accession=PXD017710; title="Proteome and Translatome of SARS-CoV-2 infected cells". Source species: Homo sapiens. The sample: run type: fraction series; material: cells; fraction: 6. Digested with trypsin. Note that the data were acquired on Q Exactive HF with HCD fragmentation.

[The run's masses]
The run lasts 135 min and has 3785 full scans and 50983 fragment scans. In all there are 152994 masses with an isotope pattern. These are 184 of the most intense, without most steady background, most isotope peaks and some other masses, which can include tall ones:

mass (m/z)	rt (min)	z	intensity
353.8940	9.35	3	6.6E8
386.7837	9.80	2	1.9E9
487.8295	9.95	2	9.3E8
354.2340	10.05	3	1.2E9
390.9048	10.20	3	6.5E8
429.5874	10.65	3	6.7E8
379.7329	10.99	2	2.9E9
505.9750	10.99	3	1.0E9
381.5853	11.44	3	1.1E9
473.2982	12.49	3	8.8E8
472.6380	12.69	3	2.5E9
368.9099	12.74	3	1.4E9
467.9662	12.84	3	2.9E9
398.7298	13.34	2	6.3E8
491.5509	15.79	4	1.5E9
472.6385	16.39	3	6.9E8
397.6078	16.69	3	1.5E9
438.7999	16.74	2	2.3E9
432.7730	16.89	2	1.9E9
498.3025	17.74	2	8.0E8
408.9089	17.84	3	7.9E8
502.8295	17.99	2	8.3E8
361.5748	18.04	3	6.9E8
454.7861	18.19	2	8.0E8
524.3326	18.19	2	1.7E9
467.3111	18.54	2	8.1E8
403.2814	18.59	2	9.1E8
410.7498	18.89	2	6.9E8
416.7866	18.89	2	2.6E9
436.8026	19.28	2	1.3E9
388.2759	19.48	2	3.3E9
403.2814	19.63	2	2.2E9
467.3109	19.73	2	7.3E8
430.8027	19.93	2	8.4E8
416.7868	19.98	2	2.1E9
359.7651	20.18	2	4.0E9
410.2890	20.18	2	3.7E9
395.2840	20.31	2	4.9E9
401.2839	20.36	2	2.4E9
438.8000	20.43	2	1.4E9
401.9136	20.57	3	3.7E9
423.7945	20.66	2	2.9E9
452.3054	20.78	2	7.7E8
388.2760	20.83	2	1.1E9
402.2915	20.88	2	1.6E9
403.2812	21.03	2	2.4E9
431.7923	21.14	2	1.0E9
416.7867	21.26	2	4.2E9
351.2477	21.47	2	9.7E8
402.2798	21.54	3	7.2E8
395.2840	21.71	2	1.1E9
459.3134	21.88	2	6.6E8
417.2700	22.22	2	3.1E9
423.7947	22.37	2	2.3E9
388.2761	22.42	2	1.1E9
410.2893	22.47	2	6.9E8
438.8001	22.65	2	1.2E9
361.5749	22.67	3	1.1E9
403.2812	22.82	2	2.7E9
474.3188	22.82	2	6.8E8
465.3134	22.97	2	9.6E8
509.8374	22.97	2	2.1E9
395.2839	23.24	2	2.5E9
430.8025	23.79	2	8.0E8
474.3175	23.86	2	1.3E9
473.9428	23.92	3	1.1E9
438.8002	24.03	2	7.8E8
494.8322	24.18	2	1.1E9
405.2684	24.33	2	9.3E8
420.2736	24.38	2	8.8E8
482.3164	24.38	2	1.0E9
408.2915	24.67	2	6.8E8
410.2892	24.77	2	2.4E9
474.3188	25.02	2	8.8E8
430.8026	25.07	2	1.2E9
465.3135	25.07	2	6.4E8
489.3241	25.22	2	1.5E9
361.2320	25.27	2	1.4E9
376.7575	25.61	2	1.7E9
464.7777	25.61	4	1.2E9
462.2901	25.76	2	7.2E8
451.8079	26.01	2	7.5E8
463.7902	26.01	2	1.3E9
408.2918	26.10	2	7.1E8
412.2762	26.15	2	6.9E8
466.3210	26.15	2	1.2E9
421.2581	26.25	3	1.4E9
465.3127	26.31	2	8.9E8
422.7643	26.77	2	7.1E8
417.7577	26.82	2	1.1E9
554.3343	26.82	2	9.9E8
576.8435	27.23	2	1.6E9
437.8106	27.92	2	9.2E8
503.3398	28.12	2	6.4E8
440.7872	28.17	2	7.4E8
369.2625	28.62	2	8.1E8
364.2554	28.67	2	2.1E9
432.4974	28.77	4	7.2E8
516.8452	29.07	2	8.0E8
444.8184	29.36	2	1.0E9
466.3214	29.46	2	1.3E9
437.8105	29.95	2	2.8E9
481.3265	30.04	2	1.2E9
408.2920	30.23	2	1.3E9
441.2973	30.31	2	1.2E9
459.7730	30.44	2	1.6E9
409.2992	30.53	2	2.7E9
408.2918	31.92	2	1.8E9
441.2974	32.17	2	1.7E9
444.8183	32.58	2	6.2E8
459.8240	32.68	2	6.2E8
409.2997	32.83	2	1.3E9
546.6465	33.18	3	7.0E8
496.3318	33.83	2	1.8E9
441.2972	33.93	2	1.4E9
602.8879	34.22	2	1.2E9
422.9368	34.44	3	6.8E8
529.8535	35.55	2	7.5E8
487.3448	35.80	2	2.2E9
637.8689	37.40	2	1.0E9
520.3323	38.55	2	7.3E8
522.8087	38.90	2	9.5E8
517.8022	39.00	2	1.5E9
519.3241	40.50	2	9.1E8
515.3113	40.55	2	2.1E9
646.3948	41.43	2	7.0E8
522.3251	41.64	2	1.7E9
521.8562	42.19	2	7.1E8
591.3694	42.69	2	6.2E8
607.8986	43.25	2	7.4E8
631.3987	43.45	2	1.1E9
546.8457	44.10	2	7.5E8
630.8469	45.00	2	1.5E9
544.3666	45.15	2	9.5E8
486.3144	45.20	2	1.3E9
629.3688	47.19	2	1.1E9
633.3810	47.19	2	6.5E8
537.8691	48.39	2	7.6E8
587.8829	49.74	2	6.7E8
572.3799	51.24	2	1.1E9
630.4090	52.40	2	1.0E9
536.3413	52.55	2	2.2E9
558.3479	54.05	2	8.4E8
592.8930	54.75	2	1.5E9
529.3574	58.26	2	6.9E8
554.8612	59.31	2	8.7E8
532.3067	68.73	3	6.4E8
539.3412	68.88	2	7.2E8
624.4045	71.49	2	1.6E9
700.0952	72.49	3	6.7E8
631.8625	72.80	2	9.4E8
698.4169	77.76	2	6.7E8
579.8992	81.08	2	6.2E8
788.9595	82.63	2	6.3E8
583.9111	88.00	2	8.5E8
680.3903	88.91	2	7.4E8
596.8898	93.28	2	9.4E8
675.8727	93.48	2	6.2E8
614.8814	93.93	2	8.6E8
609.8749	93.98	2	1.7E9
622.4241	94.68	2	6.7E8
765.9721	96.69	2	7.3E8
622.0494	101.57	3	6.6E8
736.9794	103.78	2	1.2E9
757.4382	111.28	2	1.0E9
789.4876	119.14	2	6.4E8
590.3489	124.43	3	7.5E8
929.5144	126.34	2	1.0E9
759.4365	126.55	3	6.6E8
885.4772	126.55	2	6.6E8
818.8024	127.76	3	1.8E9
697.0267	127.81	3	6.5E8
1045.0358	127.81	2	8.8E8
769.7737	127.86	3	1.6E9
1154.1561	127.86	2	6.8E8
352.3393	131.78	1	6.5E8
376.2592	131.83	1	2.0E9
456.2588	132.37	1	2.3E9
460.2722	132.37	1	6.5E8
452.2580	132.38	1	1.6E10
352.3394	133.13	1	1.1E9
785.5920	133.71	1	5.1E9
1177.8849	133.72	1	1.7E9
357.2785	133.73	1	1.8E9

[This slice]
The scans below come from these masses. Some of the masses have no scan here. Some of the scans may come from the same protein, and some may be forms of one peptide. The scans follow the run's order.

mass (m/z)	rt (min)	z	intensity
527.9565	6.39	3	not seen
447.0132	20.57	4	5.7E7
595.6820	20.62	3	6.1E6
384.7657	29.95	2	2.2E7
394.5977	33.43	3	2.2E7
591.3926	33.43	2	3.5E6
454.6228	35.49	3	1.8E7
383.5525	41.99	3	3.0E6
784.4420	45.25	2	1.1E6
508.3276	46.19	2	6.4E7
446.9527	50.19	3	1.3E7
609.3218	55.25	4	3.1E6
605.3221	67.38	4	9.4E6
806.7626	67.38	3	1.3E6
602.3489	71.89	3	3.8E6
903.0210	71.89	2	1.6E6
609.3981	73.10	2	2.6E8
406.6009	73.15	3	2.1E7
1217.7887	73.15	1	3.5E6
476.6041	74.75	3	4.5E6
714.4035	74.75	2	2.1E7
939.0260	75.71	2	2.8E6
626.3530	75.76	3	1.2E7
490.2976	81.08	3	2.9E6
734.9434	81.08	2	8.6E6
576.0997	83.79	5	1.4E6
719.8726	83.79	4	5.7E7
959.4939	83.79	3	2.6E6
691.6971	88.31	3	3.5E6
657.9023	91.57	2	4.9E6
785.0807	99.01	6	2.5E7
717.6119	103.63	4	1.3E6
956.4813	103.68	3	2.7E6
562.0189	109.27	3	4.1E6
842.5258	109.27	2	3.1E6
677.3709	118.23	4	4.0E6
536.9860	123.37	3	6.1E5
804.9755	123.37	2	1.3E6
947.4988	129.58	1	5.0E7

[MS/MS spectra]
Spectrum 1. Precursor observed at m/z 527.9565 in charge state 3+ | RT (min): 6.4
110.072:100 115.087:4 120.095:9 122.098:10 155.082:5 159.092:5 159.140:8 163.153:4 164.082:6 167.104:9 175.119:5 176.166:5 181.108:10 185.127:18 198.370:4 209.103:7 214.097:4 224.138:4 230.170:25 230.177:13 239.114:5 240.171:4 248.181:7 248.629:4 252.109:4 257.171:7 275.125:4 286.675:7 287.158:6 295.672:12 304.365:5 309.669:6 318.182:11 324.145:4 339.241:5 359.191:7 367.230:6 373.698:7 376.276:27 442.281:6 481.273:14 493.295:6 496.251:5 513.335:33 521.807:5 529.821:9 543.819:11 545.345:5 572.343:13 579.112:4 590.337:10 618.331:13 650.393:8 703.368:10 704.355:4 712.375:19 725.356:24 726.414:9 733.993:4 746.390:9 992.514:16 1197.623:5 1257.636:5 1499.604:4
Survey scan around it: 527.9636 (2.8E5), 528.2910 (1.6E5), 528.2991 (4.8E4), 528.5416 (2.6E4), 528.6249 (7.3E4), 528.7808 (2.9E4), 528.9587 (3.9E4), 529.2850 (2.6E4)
Ions assigned: 376.276 is y1, 513.335 is y2, 257.171 is y2^2, 650.393 is y3, 367.230 is b1, 481.273 is b2, 618.331 is b3, 309.669 is b3^2, 746.390 is b4, 373.698 is b4^2, 590.337 is a3, 110.072 is imm H, 159.092 is imm W, 230.170 is tag ion
Candidate: (tmt)-HNHQWHHK(tmt)
Certainty: 99%
Protein: Zinc transporter ZIP10 (SLC39A10, Q9ULF5)

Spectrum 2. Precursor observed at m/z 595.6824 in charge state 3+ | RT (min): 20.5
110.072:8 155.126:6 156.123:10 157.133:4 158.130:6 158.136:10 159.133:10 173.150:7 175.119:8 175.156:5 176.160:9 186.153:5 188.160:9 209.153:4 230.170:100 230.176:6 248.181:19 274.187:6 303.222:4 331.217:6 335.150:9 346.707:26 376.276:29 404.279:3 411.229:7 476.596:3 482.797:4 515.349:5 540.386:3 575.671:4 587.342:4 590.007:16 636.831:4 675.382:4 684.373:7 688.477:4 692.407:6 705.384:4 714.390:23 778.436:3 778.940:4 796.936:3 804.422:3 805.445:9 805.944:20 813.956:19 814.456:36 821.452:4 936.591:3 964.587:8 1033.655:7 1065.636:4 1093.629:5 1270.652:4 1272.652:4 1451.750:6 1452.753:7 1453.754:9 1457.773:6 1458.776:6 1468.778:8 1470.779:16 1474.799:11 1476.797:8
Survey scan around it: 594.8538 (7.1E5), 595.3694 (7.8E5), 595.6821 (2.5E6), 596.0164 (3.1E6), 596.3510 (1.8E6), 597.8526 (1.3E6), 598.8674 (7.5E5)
Ions assigned: 376.276 is y1, 692.407 is y3, 346.707 is y3^2, 821.452 is y4, 411.229 is y4^2, 331.217 is b1, 688.477 is b2, 964.587 is b4, 482.797 is b4^2, 1093.629 is b5, 705.384 is b7^2, 515.349 is y2-NH3, 675.382 is y3-NH3, 804.422 is y4-NH3, 303.222 is a1, 936.591 is a4, 1065.636 is a5, 590.007 is p-NH3^3, 230.170 is tag ion
Candidate: (tmt)-TK(tmt)FEEC(cam)RK(tmt)
Certainty: 99%
Protein: Ran-specific GTPase-activating protein (RANBP1, P43487)

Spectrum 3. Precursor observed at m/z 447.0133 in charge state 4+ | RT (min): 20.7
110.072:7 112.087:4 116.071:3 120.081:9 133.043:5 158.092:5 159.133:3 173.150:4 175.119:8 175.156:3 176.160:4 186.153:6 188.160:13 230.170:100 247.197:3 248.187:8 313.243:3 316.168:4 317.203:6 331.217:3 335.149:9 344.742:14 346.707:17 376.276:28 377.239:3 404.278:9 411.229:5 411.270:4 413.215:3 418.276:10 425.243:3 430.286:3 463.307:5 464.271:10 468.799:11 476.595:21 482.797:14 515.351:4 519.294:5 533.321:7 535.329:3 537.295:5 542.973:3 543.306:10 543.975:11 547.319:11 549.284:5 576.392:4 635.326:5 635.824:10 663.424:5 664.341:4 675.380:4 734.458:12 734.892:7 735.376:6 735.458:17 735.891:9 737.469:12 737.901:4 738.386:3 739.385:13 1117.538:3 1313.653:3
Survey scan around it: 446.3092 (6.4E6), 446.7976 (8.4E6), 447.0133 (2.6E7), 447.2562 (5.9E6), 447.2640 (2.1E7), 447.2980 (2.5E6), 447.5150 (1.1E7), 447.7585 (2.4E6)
The same neutral mass as scan 2, at another charge and at about the same time. Recurring here: that scan's b1, b4^2, y1, y3^2 and y4^2.
Ions assigned: 376.276 is y1, 346.707 is y3^2, 411.229 is y4^2, 549.284 is y6^2, 331.217 is b1, 344.742 is b2^2, 418.276 is b3^2, 482.797 is b4^2, 547.319 is b5^2, 515.351 is y2-NH3, 675.380 is y3-NH3, 112.087 is imm R-NH3, 120.081 is imm F, 133.043 is imm C(cam), 230.170 is tag ion
Candidate: (tmt)-TK(tmt)FEEC(cam)RK(tmt)
Certainty: 99%
Protein: Ran-specific GTPase-activating protein (RANBP1, P43487)

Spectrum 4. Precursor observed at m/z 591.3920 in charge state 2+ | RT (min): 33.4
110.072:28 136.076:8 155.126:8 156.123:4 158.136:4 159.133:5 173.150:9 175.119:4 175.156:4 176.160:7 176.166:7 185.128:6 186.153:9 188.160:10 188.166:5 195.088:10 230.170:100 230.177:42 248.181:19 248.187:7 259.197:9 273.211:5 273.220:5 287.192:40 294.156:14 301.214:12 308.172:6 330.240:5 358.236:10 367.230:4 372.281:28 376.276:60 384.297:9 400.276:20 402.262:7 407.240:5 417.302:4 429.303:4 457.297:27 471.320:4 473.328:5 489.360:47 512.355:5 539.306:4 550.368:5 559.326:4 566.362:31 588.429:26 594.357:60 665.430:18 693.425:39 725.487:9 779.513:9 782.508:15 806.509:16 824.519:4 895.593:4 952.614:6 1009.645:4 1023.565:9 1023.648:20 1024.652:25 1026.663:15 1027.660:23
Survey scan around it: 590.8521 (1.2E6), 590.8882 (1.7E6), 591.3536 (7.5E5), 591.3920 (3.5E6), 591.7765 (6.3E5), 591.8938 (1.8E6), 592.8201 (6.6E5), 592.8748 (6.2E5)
Ions assigned: 376.276 is y1, 489.360 is y2, 588.429 is y3, 725.487 is y4, 782.508 is y5, 895.593 is y6, 287.192 is b1, 400.276 is b2, 457.297 is b3, 594.357 is b4, 693.425 is b5, 806.509 is b6, 259.197 is a1, 372.281 is a2, 429.303 is a3, 566.362 is a4, 665.430 is a5, 195.088 is GH internal, 294.156 is GHV internal, 308.172 is IGH internal, 407.240 is IGHV internal, 110.072 is imm H, 230.170 is tag ion
Candidate: (tmt)-GIGHVIK(tmt)
Certainty: 99%
Protein: Regulator of nonsense transcripts 1 (UPF1, Q92900)

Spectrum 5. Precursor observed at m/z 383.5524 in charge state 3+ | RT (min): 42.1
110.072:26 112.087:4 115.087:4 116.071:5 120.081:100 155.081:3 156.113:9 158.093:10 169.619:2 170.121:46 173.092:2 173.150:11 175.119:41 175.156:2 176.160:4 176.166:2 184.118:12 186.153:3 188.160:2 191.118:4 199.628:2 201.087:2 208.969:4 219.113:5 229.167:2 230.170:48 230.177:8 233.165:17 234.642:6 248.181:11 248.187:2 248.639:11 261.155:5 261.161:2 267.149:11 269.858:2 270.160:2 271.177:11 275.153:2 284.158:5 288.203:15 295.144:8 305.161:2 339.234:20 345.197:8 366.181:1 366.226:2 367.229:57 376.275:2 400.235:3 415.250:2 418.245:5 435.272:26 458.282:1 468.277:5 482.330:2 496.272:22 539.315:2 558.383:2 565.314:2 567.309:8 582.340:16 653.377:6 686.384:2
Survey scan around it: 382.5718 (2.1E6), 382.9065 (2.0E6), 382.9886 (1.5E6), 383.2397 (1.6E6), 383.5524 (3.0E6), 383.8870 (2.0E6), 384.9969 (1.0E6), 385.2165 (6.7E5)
Ions assigned: 175.119 is y1, 288.203 is y2, 435.272 is y3, 582.340 is y4, 653.377 is y5, 367.229 is b1, 184.118 is b1^2, 496.272 is b2, 248.639 is b2^2, 567.309 is b3, 284.158 is b3^2, 158.093 is y1-NH3, 271.177 is y2-NH3, 418.245 is y3-NH3, 565.314 is y4-NH3, 275.153 is b3-H2O^2, 339.234 is a1, 468.277 is a2, 539.315 is a3, 173.092 is EA-CO internal, 191.118 is AF-CO internal, 201.087 is EA internal, 219.113 is AF internal, 233.165 is FI-CO internal, 261.161 is FI internal, 267.149 is FF-CO internal, 295.144 is FF internal, 366.181 is AFF internal, 110.072 is imm H, 112.087 is imm R-NH3, 120.081 is imm F, 230.170 is tag ion
Candidate: (tmt)-HEAFFIR
Certainty: 99%
Protein: PCI domain-containing protein 2 (PCID2, Q5JVF3)

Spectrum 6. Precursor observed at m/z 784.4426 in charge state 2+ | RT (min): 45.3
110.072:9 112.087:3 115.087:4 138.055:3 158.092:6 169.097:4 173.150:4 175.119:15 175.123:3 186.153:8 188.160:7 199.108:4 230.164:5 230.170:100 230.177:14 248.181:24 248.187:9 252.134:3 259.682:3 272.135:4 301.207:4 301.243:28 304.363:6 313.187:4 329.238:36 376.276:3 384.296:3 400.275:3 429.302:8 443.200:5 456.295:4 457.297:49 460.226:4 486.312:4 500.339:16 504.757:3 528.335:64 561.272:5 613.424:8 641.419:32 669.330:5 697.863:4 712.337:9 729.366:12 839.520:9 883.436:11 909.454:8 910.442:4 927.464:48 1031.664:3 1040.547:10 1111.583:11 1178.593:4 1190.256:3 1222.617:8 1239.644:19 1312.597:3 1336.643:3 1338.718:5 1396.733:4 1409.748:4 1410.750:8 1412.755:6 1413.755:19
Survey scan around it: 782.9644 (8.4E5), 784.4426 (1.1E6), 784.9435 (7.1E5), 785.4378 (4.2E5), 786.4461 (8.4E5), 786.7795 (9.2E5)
Ions assigned: 175.119 is y1, 460.226 is y4, 561.272 is y5, 729.366 is y7, 927.464 is y9, 1040.547 is y10, 1111.583 is y11, 1239.644 is y12, 329.238 is b1, 457.297 is b2, 528.335 is b3, 641.419 is b4, 839.520 is b6, 158.092 is y1-NH3, 272.135 is y2-NH3, 443.200 is y4-NH3, 712.337 is y7-NH3, 909.454 is y9-H2O, 910.442 is y9-NH3, 1222.617 is y12-NH3, 301.243 is a1, 429.302 is a2, 500.339 is a3, 613.424 is a4, 169.097 is PA internal, 199.108 is PT internal, 313.187 is QAL internal, 112.087 is imm R-NH3, 230.170 is tag ion
Candidate: (tmt)-VQALPTPATNGNR
Certainty: 99%
Protein: Kinesin-like protein KIF21A (KIF21A, Q7Z4S6)

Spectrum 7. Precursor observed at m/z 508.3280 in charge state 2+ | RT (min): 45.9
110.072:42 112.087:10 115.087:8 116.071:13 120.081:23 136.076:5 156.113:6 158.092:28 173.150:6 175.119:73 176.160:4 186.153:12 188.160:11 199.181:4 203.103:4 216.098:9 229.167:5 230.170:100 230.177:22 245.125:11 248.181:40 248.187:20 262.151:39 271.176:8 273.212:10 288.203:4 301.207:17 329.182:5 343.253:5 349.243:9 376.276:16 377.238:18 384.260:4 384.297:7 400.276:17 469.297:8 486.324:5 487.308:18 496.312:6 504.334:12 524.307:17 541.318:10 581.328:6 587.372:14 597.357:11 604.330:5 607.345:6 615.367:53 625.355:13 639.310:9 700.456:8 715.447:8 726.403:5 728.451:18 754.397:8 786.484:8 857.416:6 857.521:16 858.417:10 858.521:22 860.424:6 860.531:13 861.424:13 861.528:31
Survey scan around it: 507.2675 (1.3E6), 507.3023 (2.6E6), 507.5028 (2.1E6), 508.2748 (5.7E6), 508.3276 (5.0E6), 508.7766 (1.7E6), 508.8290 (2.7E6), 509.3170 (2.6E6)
Ions assigned: 175.119 is y1, 288.203 is y2, 715.447 is y6, 301.207 is b1, 400.276 is b2, 487.308 is b3, 615.367 is b4, 728.451 is b5, 158.092 is y1-NH3, 271.176 is y2-NH3, 384.260 is y3-NH3, 469.297 is b3-H2O, 597.357 is b4-H2O, 273.212 is a1, 587.372 is a4, 700.456 is a5, 329.182 is SQL internal, 112.087 is imm R-NH3, 230.170 is tag ion
Candidate: (tmt)-AVSQLIR
Certainty: 90%
Protein: Exocyst complex component 8 (EXOC8, Q8IYI6)

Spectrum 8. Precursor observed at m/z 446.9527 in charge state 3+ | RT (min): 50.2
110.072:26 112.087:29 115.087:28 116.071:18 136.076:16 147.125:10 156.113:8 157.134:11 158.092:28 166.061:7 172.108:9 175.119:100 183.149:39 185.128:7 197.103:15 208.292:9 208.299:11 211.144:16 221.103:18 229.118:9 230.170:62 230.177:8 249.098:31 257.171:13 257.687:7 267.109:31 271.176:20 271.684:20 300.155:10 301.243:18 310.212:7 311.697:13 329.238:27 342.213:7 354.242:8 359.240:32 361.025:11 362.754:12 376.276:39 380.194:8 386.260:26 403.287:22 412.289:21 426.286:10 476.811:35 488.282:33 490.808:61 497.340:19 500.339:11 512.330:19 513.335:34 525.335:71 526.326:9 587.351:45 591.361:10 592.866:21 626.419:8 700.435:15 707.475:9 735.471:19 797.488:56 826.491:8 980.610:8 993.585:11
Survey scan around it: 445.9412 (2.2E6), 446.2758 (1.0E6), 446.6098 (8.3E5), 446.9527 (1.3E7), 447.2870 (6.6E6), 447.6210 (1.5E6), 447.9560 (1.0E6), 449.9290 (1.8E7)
Ions assigned: 175.119 is y1, 359.240 is y3, 488.282 is y4, 587.351 is y5, 700.435 is y6, 797.488 is y7, 329.238 is b1, 386.260 is b2, 271.684 is b3^2, 426.286 is b6^2, 980.610 is b7, 490.808 is b7^2, 526.326 is b8^2, 158.092 is y1-NH3, 271.176 is y2-NH3, 342.213 is y3-NH3, 993.585 is y9-NH3, 525.335 is b3-NH3, 311.697 is b4-NH3^2, 735.471 is b5-NH3, 301.243 is a1, 157.134 is AL-CO internal, 183.149 is PI-CO internal, 185.128 is AL internal, 211.144 is PI internal, 229.118 is VE internal, 300.155 is VEA internal, 310.212 is PIV internal, 112.087 is imm R-NH3, 230.170 is tag ion
Candidate: (tmt)-VGRPIVEALR
Certainty: 99%
Protein: Gem-associated protein 4 (GEMIN4, P57678)

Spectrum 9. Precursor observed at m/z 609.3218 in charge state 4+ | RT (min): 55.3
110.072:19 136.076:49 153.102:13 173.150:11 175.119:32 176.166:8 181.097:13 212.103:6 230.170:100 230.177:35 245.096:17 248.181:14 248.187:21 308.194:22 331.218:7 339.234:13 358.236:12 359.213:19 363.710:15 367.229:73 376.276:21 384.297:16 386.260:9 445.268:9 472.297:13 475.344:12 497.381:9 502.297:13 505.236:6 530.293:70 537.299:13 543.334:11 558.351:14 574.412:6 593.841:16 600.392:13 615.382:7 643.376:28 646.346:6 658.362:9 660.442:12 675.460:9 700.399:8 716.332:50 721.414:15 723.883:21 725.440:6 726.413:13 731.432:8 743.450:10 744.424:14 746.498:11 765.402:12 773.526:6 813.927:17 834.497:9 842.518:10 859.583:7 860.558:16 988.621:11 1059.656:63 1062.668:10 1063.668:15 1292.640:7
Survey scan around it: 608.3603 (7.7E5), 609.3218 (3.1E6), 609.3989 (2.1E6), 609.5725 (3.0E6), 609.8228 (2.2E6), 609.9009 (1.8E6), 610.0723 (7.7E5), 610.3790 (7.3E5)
Ions assigned: 175.119 is y1, 505.236 is y5, 716.332 is y7, 537.299 is y8^2, 593.841 is y9^2, 658.362 is y10^2, 723.883 is y11^2, 367.229 is b1, 530.293 is b2, 643.376 is b3, 744.424 is b4, 726.413 is b4-H2O, 363.710 is b4-H2O^2, 339.234 is a1, 502.297 is a2, 615.382 is a3, 600.392 is ELK(tmt) internal, 731.432 is MELK(tmt) internal, 110.072 is imm H, 136.076 is imm Y, 230.170 is tag ion
Candidate: (tmt)-HYITPM(ox)MELK(tmt)PNAGSDR
Certainty: 85%
Alternatives: (tmt)-HYITPMM(ox)ELK(tmt)PNAGSDR - 10%
Protein: Ran-specific GTPase-activating protein (RANBP1, P43487)

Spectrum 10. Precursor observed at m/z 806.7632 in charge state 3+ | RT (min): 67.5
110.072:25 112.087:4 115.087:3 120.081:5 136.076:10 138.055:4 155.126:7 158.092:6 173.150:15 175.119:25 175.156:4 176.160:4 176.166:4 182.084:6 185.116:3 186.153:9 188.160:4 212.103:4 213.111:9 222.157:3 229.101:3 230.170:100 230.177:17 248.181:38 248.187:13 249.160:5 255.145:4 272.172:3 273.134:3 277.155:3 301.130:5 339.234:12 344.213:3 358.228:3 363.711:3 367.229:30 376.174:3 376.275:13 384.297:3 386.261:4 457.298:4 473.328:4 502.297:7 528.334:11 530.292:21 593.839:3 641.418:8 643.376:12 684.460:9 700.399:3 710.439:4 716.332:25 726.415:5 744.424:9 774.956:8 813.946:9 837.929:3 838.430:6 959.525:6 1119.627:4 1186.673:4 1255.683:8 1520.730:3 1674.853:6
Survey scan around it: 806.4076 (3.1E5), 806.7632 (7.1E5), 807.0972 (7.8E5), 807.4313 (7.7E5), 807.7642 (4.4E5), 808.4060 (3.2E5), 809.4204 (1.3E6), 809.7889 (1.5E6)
Relative to scan 9, the neutral mass is about 15.99 Da lighter. Shared peaks include that scan's b1, b2, b3, b4, y1, y7 and y9^2.
Ions assigned: 175.119 is y1, 716.332 is y7, 1186.673 is y9, 593.839 is y9^2, 1674.853 is y13, 837.929 is y13^2, 367.229 is b1, 530.292 is b2, 643.376 is b3, 744.424 is b4, 158.092 is y1-NH3, 726.415 is b4-H2O, 363.711 is b4-H2O^2, 339.234 is a1, 502.297 is a2, 959.525 is PMMELK(tmt) internal, 110.072 is imm H, 112.087 is imm R-NH3, 136.076 is imm Y, 230.170 is tag ion, 838.430 is y13^2+i
Candidate: (tmt)-HYITPMMELK(tmt)PNAGSDR
Certainty: 85%
Protein: Ran-specific GTPase-activating protein (RANBP1, P43487)

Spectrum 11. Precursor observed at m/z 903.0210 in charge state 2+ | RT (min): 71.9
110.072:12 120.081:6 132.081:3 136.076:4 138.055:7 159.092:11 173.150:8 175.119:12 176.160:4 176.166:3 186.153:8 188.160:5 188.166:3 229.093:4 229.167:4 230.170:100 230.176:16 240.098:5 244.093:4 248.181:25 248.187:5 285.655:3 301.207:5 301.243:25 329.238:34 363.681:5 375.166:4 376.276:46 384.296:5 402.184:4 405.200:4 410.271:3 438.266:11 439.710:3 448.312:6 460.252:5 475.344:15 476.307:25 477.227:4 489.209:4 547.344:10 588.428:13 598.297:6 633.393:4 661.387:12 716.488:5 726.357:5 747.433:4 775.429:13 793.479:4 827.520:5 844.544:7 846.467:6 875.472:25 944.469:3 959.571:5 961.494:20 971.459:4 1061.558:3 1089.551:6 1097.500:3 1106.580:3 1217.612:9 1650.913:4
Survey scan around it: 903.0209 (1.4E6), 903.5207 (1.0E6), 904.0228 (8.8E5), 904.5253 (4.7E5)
Ions assigned: 376.276 is y1, 475.344 is y2, 588.428 is y3, 716.488 is y4, 844.544 is y5, 959.571 is y6, 329.238 is b1, 476.307 is b2, 547.344 is b3, 661.387 is b4, 775.429 is b5, 846.467 is b6, 961.494 is b7, 1089.551 is b8, 1217.612 is b9, 827.520 is y5-NH3, 944.469 is b7-NH3, 301.243 is a1, 448.312 is a2, 633.393 is a4, 747.433 is a5, 1061.558 is a8, 229.093 is NN internal, 244.093 is DQ internal, 120.081 is imm F, 230.170 is tag ion
Candidate: (tmt)-VFANNADQQLVK(tmt)
Certainty: 99%
Protein: PCI domain-containing protein 2 (PCID2, Q5JVF3)

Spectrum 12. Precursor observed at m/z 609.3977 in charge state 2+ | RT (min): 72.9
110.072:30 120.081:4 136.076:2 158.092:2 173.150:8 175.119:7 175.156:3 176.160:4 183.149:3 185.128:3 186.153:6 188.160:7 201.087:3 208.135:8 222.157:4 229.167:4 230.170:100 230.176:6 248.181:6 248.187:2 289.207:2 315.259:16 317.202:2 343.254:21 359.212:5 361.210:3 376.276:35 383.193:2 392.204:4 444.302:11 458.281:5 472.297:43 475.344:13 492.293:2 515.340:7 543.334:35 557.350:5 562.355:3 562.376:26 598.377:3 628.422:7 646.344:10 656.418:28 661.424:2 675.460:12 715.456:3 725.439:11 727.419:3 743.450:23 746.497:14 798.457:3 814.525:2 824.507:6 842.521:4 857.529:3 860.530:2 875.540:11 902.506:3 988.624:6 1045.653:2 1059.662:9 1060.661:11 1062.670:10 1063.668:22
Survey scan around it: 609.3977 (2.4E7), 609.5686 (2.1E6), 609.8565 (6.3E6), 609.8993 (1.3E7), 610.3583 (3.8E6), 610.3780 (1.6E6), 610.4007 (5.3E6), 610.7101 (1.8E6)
Ions assigned: 376.276 is y1, 475.344 is y2, 562.376 is y3, 675.460 is y4, 746.497 is y5, 875.540 is y6, 343.254 is b1, 472.297 is b2, 543.334 is b3, 656.418 is b4, 743.450 is b5, 842.521 is b6, 857.529 is y6-H2O, 725.439 is b5-H2O, 824.507 is b6-H2O, 315.259 is a1, 444.302 is a2, 515.340 is a3, 628.422 is a4, 715.456 is a5, 814.525 is a6, 185.128 is AL internal, 201.087 is EA internal, 230.170 is tag ion
Candidate: (tmt)-LEALSVK(tmt)
Certainty: 99%
Protein: Ran-specific GTPase-activating protein (RANBP1, P43487) (or a close relative)
Another precursor seems to contribute: (tmt)-SPIAEAVFR (2+), giving 175.119 is y1, 492.293 is y4, 598.377 is b4, 727.419 is b5, 798.457 is b6, 902.506 is y8

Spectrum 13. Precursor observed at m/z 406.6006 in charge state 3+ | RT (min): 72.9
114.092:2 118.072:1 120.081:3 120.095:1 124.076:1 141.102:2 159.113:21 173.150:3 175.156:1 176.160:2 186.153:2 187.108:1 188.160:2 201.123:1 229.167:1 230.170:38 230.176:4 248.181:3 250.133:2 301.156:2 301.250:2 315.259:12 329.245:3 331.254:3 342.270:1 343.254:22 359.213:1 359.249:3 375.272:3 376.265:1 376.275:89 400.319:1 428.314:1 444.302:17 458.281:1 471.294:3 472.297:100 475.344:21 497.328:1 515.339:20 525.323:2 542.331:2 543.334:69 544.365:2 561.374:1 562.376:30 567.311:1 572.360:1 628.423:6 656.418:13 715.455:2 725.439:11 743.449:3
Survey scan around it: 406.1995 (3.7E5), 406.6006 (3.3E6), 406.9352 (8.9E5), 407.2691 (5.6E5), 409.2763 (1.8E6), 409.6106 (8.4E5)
The same neutral mass as scan 12, at another charge and at about the same time. Shared peaks include that scan's b1, b2, b3, b4, b5, y1, y2 and y3.
Ions assigned: 376.275 is y1, 475.344 is y2, 562.376 is y3, 343.254 is b1, 472.297 is b2, 543.334 is b3, 656.418 is b4, 743.449 is b5, 359.249 is y1-NH3, 544.365 is y3-H2O, 525.323 is b3-H2O, 725.439 is b5-H2O, 315.259 is a1, 444.302 is a2, 515.339 is a3, 628.423 is a4, 715.455 is a5, 159.113 is SV-CO internal, 187.108 is SV internal, 201.123 is LS internal, 230.170 is tag ion
Candidate: (tmt)-LEALSVK(tmt)
Certainty: 99%
Protein: Ran-specific GTPase-activating protein (RANBP1, P43487) (or a close relative)

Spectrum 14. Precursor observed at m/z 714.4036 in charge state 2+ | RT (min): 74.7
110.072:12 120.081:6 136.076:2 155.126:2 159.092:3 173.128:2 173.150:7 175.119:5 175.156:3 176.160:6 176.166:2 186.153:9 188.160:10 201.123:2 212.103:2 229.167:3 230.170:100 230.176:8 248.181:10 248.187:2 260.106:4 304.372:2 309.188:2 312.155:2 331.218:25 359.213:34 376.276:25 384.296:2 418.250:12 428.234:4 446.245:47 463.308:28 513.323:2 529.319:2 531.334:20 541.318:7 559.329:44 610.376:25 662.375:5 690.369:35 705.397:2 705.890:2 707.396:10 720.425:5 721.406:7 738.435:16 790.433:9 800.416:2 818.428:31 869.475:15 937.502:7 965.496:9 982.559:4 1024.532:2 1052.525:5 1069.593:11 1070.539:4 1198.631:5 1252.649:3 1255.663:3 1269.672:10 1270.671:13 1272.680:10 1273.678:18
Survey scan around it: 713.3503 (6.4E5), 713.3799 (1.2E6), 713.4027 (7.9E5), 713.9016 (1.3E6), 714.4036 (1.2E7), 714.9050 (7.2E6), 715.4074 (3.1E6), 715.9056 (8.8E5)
Ions assigned: 376.276 is y1, 463.308 is y2, 610.376 is y3, 738.435 is y4, 869.475 is y5, 982.559 is y6, 1069.593 is y7, 359.213 is b1, 446.245 is b2, 559.329 is b3, 690.369 is b4, 818.428 is b5, 965.496 is b6, 1052.525 is b7, 720.425 is y4-H2O, 721.406 is y4-NH3, 428.234 is b2-H2O, 541.318 is b3-H2O, 800.416 is b5-H2O, 331.218 is a1, 418.250 is a2, 531.334 is a3, 662.375 is a4, 790.433 is a5, 937.502 is a6, 1024.532 is a7, 705.397 is p-H2O^2, 705.890 is p-NH3^2, 173.128 is SL-CO internal, 201.123 is SL internal, 260.106 is MQ internal, 120.081 is imm F, 230.170 is tag ion
Candidate: (tmt)-ESLMQFSK(tmt)
Certainty: 99%
Protein: Regulator of nonsense transcripts 1 (UPF1, Q92900)

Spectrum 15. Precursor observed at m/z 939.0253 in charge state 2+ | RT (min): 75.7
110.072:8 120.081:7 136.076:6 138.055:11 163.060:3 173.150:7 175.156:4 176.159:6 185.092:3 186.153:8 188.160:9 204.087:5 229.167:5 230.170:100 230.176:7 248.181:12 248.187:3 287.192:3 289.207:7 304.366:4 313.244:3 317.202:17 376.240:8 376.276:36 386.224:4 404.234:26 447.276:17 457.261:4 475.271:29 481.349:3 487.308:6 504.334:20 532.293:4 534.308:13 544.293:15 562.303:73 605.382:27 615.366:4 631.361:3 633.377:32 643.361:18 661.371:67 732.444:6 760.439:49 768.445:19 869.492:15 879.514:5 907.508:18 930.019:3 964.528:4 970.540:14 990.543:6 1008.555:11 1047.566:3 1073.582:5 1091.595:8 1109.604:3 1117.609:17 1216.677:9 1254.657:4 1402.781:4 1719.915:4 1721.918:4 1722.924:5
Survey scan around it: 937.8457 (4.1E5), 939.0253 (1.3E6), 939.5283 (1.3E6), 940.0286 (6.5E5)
Ions assigned: 376.276 is y1, 504.334 is y2, 605.382 is y3, 768.445 is y4, 869.492 is y5, 970.540 is y6, 1117.609 is y7, 1216.677 is y8, 1402.781 is y10, 317.202 is b1, 404.234 is b2, 475.271 is b3, 562.303 is b4, 661.371 is b5, 760.439 is b6, 907.508 is b7, 1008.555 is b8, 1109.604 is b9, 487.308 is y2-NH3, 386.224 is b2-H2O, 457.261 is b3-H2O, 544.293 is b4-H2O, 643.361 is b5-H2O, 990.543 is b8-H2O, 1091.595 is b9-H2O, 1254.657 is b10-H2O, 289.207 is a1, 376.240 is a2, 447.276 is a3, 534.308 is a4, 633.377 is a5, 732.444 is a6, 879.514 is a7, 930.019 is p-H2O^2, 120.081 is imm F, 136.076 is imm Y, 230.170 is tag ion
Candidate: (tmt)-SSASVVFTTYTQK(tmt)
Certainty: 99%
Protein: Golgi to ER traffic protein 4 homolog (GET4, Q7L5D6)

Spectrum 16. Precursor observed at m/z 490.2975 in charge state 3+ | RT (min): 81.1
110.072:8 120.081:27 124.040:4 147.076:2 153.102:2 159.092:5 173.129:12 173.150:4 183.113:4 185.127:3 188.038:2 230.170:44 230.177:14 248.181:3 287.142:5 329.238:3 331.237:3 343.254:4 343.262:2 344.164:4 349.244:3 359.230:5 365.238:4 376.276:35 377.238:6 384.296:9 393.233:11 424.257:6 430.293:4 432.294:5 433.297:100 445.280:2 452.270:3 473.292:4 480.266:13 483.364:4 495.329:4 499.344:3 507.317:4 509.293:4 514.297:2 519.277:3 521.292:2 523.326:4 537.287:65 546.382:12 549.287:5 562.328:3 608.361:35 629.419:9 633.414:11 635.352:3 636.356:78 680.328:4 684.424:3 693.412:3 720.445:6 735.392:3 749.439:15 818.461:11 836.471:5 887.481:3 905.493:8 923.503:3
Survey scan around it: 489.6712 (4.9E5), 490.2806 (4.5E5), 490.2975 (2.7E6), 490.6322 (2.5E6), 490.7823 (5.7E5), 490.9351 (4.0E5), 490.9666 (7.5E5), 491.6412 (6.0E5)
Ions assigned: 376.276 is y1, 433.297 is y2, 546.382 is y3, 633.414 is y4, 720.445 is y5, 393.233 is b1, 480.266 is b2, 537.287 is b3, 636.356 is b4, 749.439 is b5, 836.471 is b6, 923.503 is b7, 519.277 is b3-H2O, 818.461 is b6-H2O, 905.493 is b7-H2O, 365.238 is a1, 452.270 is a2, 509.293 is a3, 608.361 is a4, 230.170 is tag ion
Candidate: (tmt)-YSGVLSSIGK(tmt)
Certainty: 99%
Protein: Mitochondrial carrier homolog 1 (MTCH1, Q9NZJ7)

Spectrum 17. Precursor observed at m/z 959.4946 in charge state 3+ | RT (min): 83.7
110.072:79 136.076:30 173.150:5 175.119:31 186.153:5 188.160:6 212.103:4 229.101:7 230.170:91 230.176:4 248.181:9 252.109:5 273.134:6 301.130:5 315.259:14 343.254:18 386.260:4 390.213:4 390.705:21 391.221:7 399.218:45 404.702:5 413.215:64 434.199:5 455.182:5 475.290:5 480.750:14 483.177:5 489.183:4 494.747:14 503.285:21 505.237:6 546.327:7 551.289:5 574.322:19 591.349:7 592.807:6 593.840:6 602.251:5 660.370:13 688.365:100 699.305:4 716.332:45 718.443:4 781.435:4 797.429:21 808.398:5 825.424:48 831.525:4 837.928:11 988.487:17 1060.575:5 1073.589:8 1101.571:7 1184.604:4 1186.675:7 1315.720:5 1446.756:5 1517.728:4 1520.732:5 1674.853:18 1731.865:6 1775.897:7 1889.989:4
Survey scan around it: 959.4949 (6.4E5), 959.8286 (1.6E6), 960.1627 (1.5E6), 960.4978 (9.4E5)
Against scan 10, the neutral mass is about 458.19 Da heavier. The peaks in common include that scan's y1, y7, y9, y9^2, y13 and y13^2. Shifted by that mass: that scan's b1 to 825.424 (b5 here), b2 to 988.487 (b6 here), b3 to 1101.571 (b7 here).
Ions assigned: 175.119 is y1, 434.199 is y4, 505.237 is y5, 716.332 is y7, 1073.589 is y8, 1186.675 is y9, 593.840 is y9^2, 1315.720 is y10, 1446.756 is y11, 1674.853 is y13, 837.928 is y13^2, 1775.897 is y14, 343.254 is b1, 503.285 is b2, 574.322 is b3, 688.365 is b4, 825.424 is b5, 413.215 is b5^2, 988.487 is b6, 494.747 is b6^2, 1101.571 is b7, 551.289 is b7^2, 602.251 is y6-NH3, 699.305 is y7-NH3, 808.398 is b5-NH3, 404.702 is b5-NH3^2, 1184.604 is b8-H2O, 592.807 is b8-H2O^2, 315.259 is a1, 475.290 is a2, 546.327 is a3, 660.370 is a4, 797.429 is a5, 212.103 is PN internal, 229.101 is PM internal, 252.109 is NH internal, 273.134 is HY-CO internal, 301.130 is HY internal, 483.177 is C(cam)ANH internal, 489.183 is PMME internal, 110.072 is imm H, 136.076 is imm Y, 230.170 is tag ion
Candidate: (tmt)-IC(cam)ANHYITPMMELK(tmt)PNAGSDR
Certainty: 99%
Protein: Ran-specific GTPase-activating protein (RANBP1, P43487)

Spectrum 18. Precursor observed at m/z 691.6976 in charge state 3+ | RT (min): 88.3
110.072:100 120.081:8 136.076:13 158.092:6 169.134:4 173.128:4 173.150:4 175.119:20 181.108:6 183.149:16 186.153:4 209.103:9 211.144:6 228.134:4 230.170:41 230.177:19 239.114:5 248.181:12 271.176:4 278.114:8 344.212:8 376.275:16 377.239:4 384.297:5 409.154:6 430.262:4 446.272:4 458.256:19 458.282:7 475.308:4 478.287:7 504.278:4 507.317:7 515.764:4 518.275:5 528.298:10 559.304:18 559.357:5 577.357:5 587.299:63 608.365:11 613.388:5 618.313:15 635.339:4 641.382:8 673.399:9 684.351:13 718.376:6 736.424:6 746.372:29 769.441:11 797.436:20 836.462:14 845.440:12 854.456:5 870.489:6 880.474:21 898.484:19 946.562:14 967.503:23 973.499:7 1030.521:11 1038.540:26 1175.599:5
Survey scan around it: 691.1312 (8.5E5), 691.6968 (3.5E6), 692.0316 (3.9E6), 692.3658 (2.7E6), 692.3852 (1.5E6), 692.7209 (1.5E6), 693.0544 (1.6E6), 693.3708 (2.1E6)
Ions assigned: 175.119 is y1, 446.272 is y4, 559.357 is y5, 673.399 is y6, 836.462 is y7, 967.503 is y8, 1038.540 is y9, 1175.599 is y10, 344.212 is b1, 458.256 is b2, 587.299 is b3, 684.351 is b4, 797.436 is b5, 898.484 is b6, 518.275 is b7^2, 158.092 is y1-NH3, 271.176 is y2-NH3, 880.474 is b6-H2O, 430.262 is a2, 559.304 is a3, 769.441 is a5, 870.489 is a6, 181.108 is HA-CO internal, 183.149 is PL-CO internal, 209.103 is HA internal, 211.144 is PL internal, 228.134 is NL internal, 239.114 is TH internal, 278.114 is YN internal, 409.154 is MYN internal, 110.072 is imm H, 136.076 is imm Y, 230.170 is tag ion
Candidate: (tmt)-NNEPLTHAMYNLASLR
Certainty: 99%
Protein: ATP-dependent RNA helicase DHX30 (DHX30, Q7L2E3)

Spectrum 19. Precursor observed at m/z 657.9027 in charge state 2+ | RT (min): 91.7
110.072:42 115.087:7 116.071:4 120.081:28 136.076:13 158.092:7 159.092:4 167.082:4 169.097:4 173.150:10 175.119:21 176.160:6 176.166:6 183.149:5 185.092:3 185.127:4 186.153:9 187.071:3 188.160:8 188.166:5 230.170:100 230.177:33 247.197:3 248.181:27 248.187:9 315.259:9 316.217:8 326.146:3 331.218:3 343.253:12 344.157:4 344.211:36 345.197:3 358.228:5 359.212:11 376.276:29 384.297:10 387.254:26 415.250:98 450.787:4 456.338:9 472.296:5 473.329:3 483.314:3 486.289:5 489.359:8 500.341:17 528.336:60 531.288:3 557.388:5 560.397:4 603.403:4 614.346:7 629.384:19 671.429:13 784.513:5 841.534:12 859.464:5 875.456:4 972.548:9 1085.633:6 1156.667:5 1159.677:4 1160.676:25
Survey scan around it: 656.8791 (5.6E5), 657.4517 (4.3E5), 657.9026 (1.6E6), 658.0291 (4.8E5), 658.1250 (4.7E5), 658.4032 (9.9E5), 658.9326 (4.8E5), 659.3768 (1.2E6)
Ions assigned: 175.119 is y1, 531.288 is y5, 859.464 is y8, 972.548 is y9, 343.253 is b1, 456.338 is b2, 557.388 is b3, 671.429 is b4, 784.513 is b5, 841.534 is b6, 158.092 is y1-NH3, 344.157 is y3-NH3, 315.259 is a1, 230.170 is tag ion
Candidate: (tmt)-LLTNLGLGER
Certainty: 90%
Protein: Zinc transporter ZIP10 (SLC39A10, Q9ULF5)

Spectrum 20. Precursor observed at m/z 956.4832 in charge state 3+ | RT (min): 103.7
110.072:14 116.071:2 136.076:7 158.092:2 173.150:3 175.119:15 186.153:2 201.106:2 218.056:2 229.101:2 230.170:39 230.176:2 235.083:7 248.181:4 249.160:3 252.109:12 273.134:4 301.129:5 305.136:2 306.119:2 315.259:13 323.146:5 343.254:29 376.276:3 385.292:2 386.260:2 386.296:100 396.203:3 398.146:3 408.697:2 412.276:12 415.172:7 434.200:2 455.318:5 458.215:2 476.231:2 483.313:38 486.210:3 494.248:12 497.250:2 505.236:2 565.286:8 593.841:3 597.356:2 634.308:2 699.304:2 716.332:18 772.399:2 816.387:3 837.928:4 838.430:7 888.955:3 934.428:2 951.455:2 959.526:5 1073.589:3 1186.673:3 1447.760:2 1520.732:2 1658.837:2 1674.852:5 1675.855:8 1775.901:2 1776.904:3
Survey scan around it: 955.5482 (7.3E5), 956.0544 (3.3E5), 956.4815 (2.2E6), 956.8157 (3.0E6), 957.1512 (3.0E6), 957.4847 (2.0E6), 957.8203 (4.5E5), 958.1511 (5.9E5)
Relative to scan 17, this peptide measures about 9.03 Da lighter. Recurring here: scan 17's y5, y7, y8, y9, y9^2, y13, y13^2 and y14. Shifted by that mass, divided by the ion's charge: scan 17's b2 to 494.248, b3 to 565.286, b5 to 816.387, b5^2 to 408.697.
Ions assigned: 175.119 is y1, 434.200 is y4, 505.236 is y5, 716.332 is y7, 1073.589 is y8, 1186.673 is y9, 593.841 is y9^2, 1674.852 is y13, 837.928 is y13^2, 1775.901 is y14, 343.254 is b1, 494.248 is b2, 565.286 is b3, 816.387 is b5, 408.697 is b5^2, 158.092 is y1-NH3, 699.304 is y7-NH3, 315.259 is a1, 323.146 is ANH internal, 415.172 is NHY internal, 486.210 is ANHY internal, 959.526 is PMMELK(tmt) internal, 110.072 is imm H, 136.076 is imm Y, 230.170 is tag ion, 838.430 is y13^2+i, 1675.855 is y13+i, 1776.904 is y14+i
Candidate: (tmt)-IC(triox)ANHYITPMMELK(tmt)PNAGSDR
Certainty: 90%
Protein: Ran-specific GTPase-activating protein (RANBP1, P43487)

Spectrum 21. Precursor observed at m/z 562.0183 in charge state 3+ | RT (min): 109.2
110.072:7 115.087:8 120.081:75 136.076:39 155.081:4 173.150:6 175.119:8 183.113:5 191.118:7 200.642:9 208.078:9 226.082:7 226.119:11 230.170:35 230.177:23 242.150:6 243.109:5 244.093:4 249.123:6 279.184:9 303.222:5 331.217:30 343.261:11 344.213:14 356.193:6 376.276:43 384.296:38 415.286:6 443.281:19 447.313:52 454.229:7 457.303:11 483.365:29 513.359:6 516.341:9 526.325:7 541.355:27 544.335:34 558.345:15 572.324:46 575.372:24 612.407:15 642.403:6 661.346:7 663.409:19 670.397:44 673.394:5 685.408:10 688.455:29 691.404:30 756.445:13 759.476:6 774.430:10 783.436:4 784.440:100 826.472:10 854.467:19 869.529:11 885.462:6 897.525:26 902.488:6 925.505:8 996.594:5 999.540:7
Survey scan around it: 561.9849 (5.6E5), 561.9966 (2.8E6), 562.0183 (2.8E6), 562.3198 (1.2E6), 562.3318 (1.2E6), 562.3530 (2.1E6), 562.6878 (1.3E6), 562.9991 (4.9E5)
Ions assigned: 376.276 is y1, 447.313 is y2, 575.372 is y3, 688.455 is y4, 331.217 is b1, 541.355 is b3, 670.397 is b4, 784.440 is b5, 897.525 is b6, 996.594 is b7, 558.345 is y3-NH3, 303.222 is a1, 513.359 is a3, 642.403 is a4, 756.445 is a5, 869.529 is a6, 454.229 is PLEN internal, 230.170 is tag ion
Candidate: (tmt)-TPLENLVLQAK(tmt)
Certainty: 99%
Protein: ATP-dependent RNA helicase DHX30 (DHX30, Q7L2E3)

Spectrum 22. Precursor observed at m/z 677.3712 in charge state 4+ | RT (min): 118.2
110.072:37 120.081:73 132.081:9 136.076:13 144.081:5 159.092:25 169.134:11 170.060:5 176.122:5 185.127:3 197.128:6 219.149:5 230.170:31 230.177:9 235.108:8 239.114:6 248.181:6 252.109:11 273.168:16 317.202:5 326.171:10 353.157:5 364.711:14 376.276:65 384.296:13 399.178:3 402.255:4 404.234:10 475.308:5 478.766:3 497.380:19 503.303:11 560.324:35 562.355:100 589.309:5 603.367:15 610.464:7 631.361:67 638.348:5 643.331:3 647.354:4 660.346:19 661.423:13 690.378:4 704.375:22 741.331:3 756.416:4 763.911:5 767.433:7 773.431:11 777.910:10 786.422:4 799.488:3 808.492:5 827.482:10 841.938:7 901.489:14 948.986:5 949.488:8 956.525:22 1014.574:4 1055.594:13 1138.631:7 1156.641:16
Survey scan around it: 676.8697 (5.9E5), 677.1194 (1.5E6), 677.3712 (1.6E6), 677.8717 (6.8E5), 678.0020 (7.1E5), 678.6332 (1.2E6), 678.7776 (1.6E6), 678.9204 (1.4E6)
Ions assigned: 376.276 is y1, 562.355 is y2, 661.423 is y3, 808.492 is y4, 317.202 is b1, 404.234 is b2, 503.303 is b3, 560.324 is b4, 631.361 is b5, 827.482 is b7, 956.525 is b8, 1055.594 is b9, 1156.641 is b10, 647.354 is b11^2, 704.375 is b12^2, 777.910 is b13^2, 841.938 is b14^2, 948.986 is b16^2, 273.168 is y2-NH3^2, 1138.631 is b10-H2O, 638.348 is b11-H2O^2, 475.308 is a3, 603.367 is a5, 799.488 is a7, 169.134 is PV-CO internal, 197.128 is PV internal, 239.114 is TH internal, 252.109 is HN internal, 326.171 is PVE internal, 353.157 is THN internal, 399.178 is HNF internal, 110.072 is imm H, 120.081 is imm F, 159.092 is imm W, 230.170 is tag ion, 949.488 is b16^2+i
Candidate: (tmt)-SSVGAPVEVTHNFQVDFVWK(tmt) at M+2
Certainty: 99%
Protein: Regulator of nonsense transcripts 1 (UPF1, Q92900)

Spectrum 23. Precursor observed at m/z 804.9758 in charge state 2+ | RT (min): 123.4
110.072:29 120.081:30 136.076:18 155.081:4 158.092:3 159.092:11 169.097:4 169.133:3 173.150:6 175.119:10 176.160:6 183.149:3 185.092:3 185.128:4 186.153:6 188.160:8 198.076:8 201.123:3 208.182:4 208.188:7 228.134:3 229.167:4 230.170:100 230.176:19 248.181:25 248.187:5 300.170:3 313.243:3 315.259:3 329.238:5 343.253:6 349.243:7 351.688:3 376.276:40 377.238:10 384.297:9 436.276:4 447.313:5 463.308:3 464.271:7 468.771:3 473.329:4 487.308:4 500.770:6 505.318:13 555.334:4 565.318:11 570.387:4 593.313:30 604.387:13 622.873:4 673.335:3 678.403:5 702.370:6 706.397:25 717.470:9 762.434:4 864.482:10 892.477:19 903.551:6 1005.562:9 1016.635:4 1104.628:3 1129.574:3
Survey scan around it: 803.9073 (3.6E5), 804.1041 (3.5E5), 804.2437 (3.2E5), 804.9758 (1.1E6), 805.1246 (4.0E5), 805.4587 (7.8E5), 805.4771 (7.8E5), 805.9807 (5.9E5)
Ions assigned: 376.276 is y1, 505.318 is y2, 604.387 is y3, 717.470 is y4, 903.551 is y5, 1016.635 is y6, 377.238 is b1, 464.271 is b2, 593.313 is b3, 706.397 is b4, 892.477 is b5, 1005.562 is b6, 1104.628 is b7, 487.308 is y2-H2O, 349.243 is a1, 436.276 is a2, 565.318 is a3, 678.403 is a4, 864.482 is a5, 300.170 is LW internal, 120.081 is imm F, 159.092 is imm W, 230.170 is tag ion
Candidate: (tmt)-FSELWIVEK(tmt)
Certainty: 99%
Protein: Antiviral innate immune response receptor RIG-I (RIGI, O95786)

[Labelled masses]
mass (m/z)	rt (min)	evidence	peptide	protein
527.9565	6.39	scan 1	(tmt)-HNHQWHHK(tmt)	SLC39A10
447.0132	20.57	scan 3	(tmt)-TK(tmt)FEEC(cam)RK(tmt)	RANBP1
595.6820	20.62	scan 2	(tmt)-TK(tmt)FEEC(cam)RK(tmt)	RANBP1
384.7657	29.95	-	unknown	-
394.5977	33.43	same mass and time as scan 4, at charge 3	(tmt)-GIGHVIK(tmt)	UPF1
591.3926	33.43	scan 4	(tmt)-GIGHVIK(tmt)	UPF1
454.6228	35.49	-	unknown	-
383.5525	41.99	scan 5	(tmt)-HEAFFIR	PCID2
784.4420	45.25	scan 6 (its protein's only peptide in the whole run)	(tmt)-VQALPTPATNGNR	KIF21A (rests on one peptide)
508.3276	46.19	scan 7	(tmt)-AVSQLIR	EXOC8
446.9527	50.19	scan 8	(tmt)-VGRPIVEALR	GEMIN4
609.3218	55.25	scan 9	(tmt)-HYITPM(ox)MELK(tmt)PNAGSDR (site uncertain)	RANBP1
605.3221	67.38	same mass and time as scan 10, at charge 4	(tmt)-HYITPMMELK(tmt)PNAGSDR	RANBP1
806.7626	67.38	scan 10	(tmt)-HYITPMMELK(tmt)PNAGSDR	RANBP1
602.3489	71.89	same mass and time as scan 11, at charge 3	(tmt)-VFANNADQQLVK(tmt)	PCID2
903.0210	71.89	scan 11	(tmt)-VFANNADQQLVK(tmt)	PCID2
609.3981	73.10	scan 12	(tmt)-LEALSVK(tmt)	RANBP1 (or a close relative)
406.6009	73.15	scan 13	(tmt)-LEALSVK(tmt)	RANBP1 (or a close relative)
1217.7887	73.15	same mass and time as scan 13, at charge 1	(tmt)-LEALSVK(tmt)	RANBP1 (or a close relative)
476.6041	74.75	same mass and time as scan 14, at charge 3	(tmt)-ESLMQFSK(tmt)	UPF1
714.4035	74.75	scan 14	(tmt)-ESLMQFSK(tmt)	UPF1
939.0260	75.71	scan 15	(tmt)-SSASVVFTTYTQK(tmt)	GET4
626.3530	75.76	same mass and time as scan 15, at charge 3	(tmt)-SSASVVFTTYTQK(tmt)	GET4
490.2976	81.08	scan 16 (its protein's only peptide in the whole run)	(tmt)-YSGVLSSIGK(tmt)	MTCH1 (rests on one peptide)
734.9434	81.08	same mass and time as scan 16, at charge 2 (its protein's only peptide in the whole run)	(tmt)-YSGVLSSIGK(tmt)	MTCH1 (rests on one peptide)
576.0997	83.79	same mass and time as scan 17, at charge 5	(tmt)-IC(cam)ANHYITPMMELK(tmt)PNAGSDR	RANBP1
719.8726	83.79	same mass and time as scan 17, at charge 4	(tmt)-IC(cam)ANHYITPMMELK(tmt)PNAGSDR	RANBP1
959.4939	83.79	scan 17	(tmt)-IC(cam)ANHYITPMMELK(tmt)PNAGSDR	RANBP1
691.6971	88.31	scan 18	(tmt)-NNEPLTHAMYNLASLR	DHX30
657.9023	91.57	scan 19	(tmt)-LLTNLGLGER	SLC39A10
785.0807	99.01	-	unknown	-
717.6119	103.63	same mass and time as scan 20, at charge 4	(tmt)-IC(triox)ANHYITPMMELK(tmt)PNAGSDR	RANBP1
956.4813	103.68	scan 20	(tmt)-IC(triox)ANHYITPMMELK(tmt)PNAGSDR	RANBP1
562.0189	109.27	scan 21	(tmt)-TPLENLVLQAK(tmt)	DHX30
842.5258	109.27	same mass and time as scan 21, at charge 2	(tmt)-TPLENLVLQAK(tmt)	DHX30
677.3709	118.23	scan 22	(tmt)-SSVGAPVEVTHNFQVDFVWK(tmt) at M+2	UPF1
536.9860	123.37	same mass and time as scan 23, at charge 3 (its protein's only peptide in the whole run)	(tmt)-FSELWIVEK(tmt)	RIGI (rests on one peptide)
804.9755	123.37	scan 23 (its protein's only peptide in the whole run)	(tmt)-FSELWIVEK(tmt)	RIGI (rests on one peptide)
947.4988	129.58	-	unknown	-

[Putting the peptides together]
- Scans 1 and 19: 2 peptides of Zinc transporter ZIP10 (SLC39A10, Q9ULF5). These scans cover residues 85-94 and 639-646 of its 831 residues.
- Scans 2, 3, 9, 10, 12, 13, 17 and 20: 4 peptides of Ran-specific GTPase-activating protein (RANBP1, P43487). These scans cover residues 98-118, 153-160 and 184-190 of its 201 residues. 1 of the peptides could also come from a close relative.
- Scans 4, 14 and 22: 3 peptides of Regulator of nonsense transcripts 1 (UPF1, Q92900). These scans cover residues 387-393, 408-427 and 919-926 of its 1129 residues.
- Scans 5 and 11: 2 peptides of PCI domain-containing protein 2 (PCID2, Q5JVF3). These scans cover residues 117-128 and 301-307 of its 399 residues.
- Scans 18 and 21: 2 peptides of ATP-dependent RNA helicase DHX30 (DHX30, Q7L2E3). These scans cover residues 321-336 and 814-824 of its 1194 residues.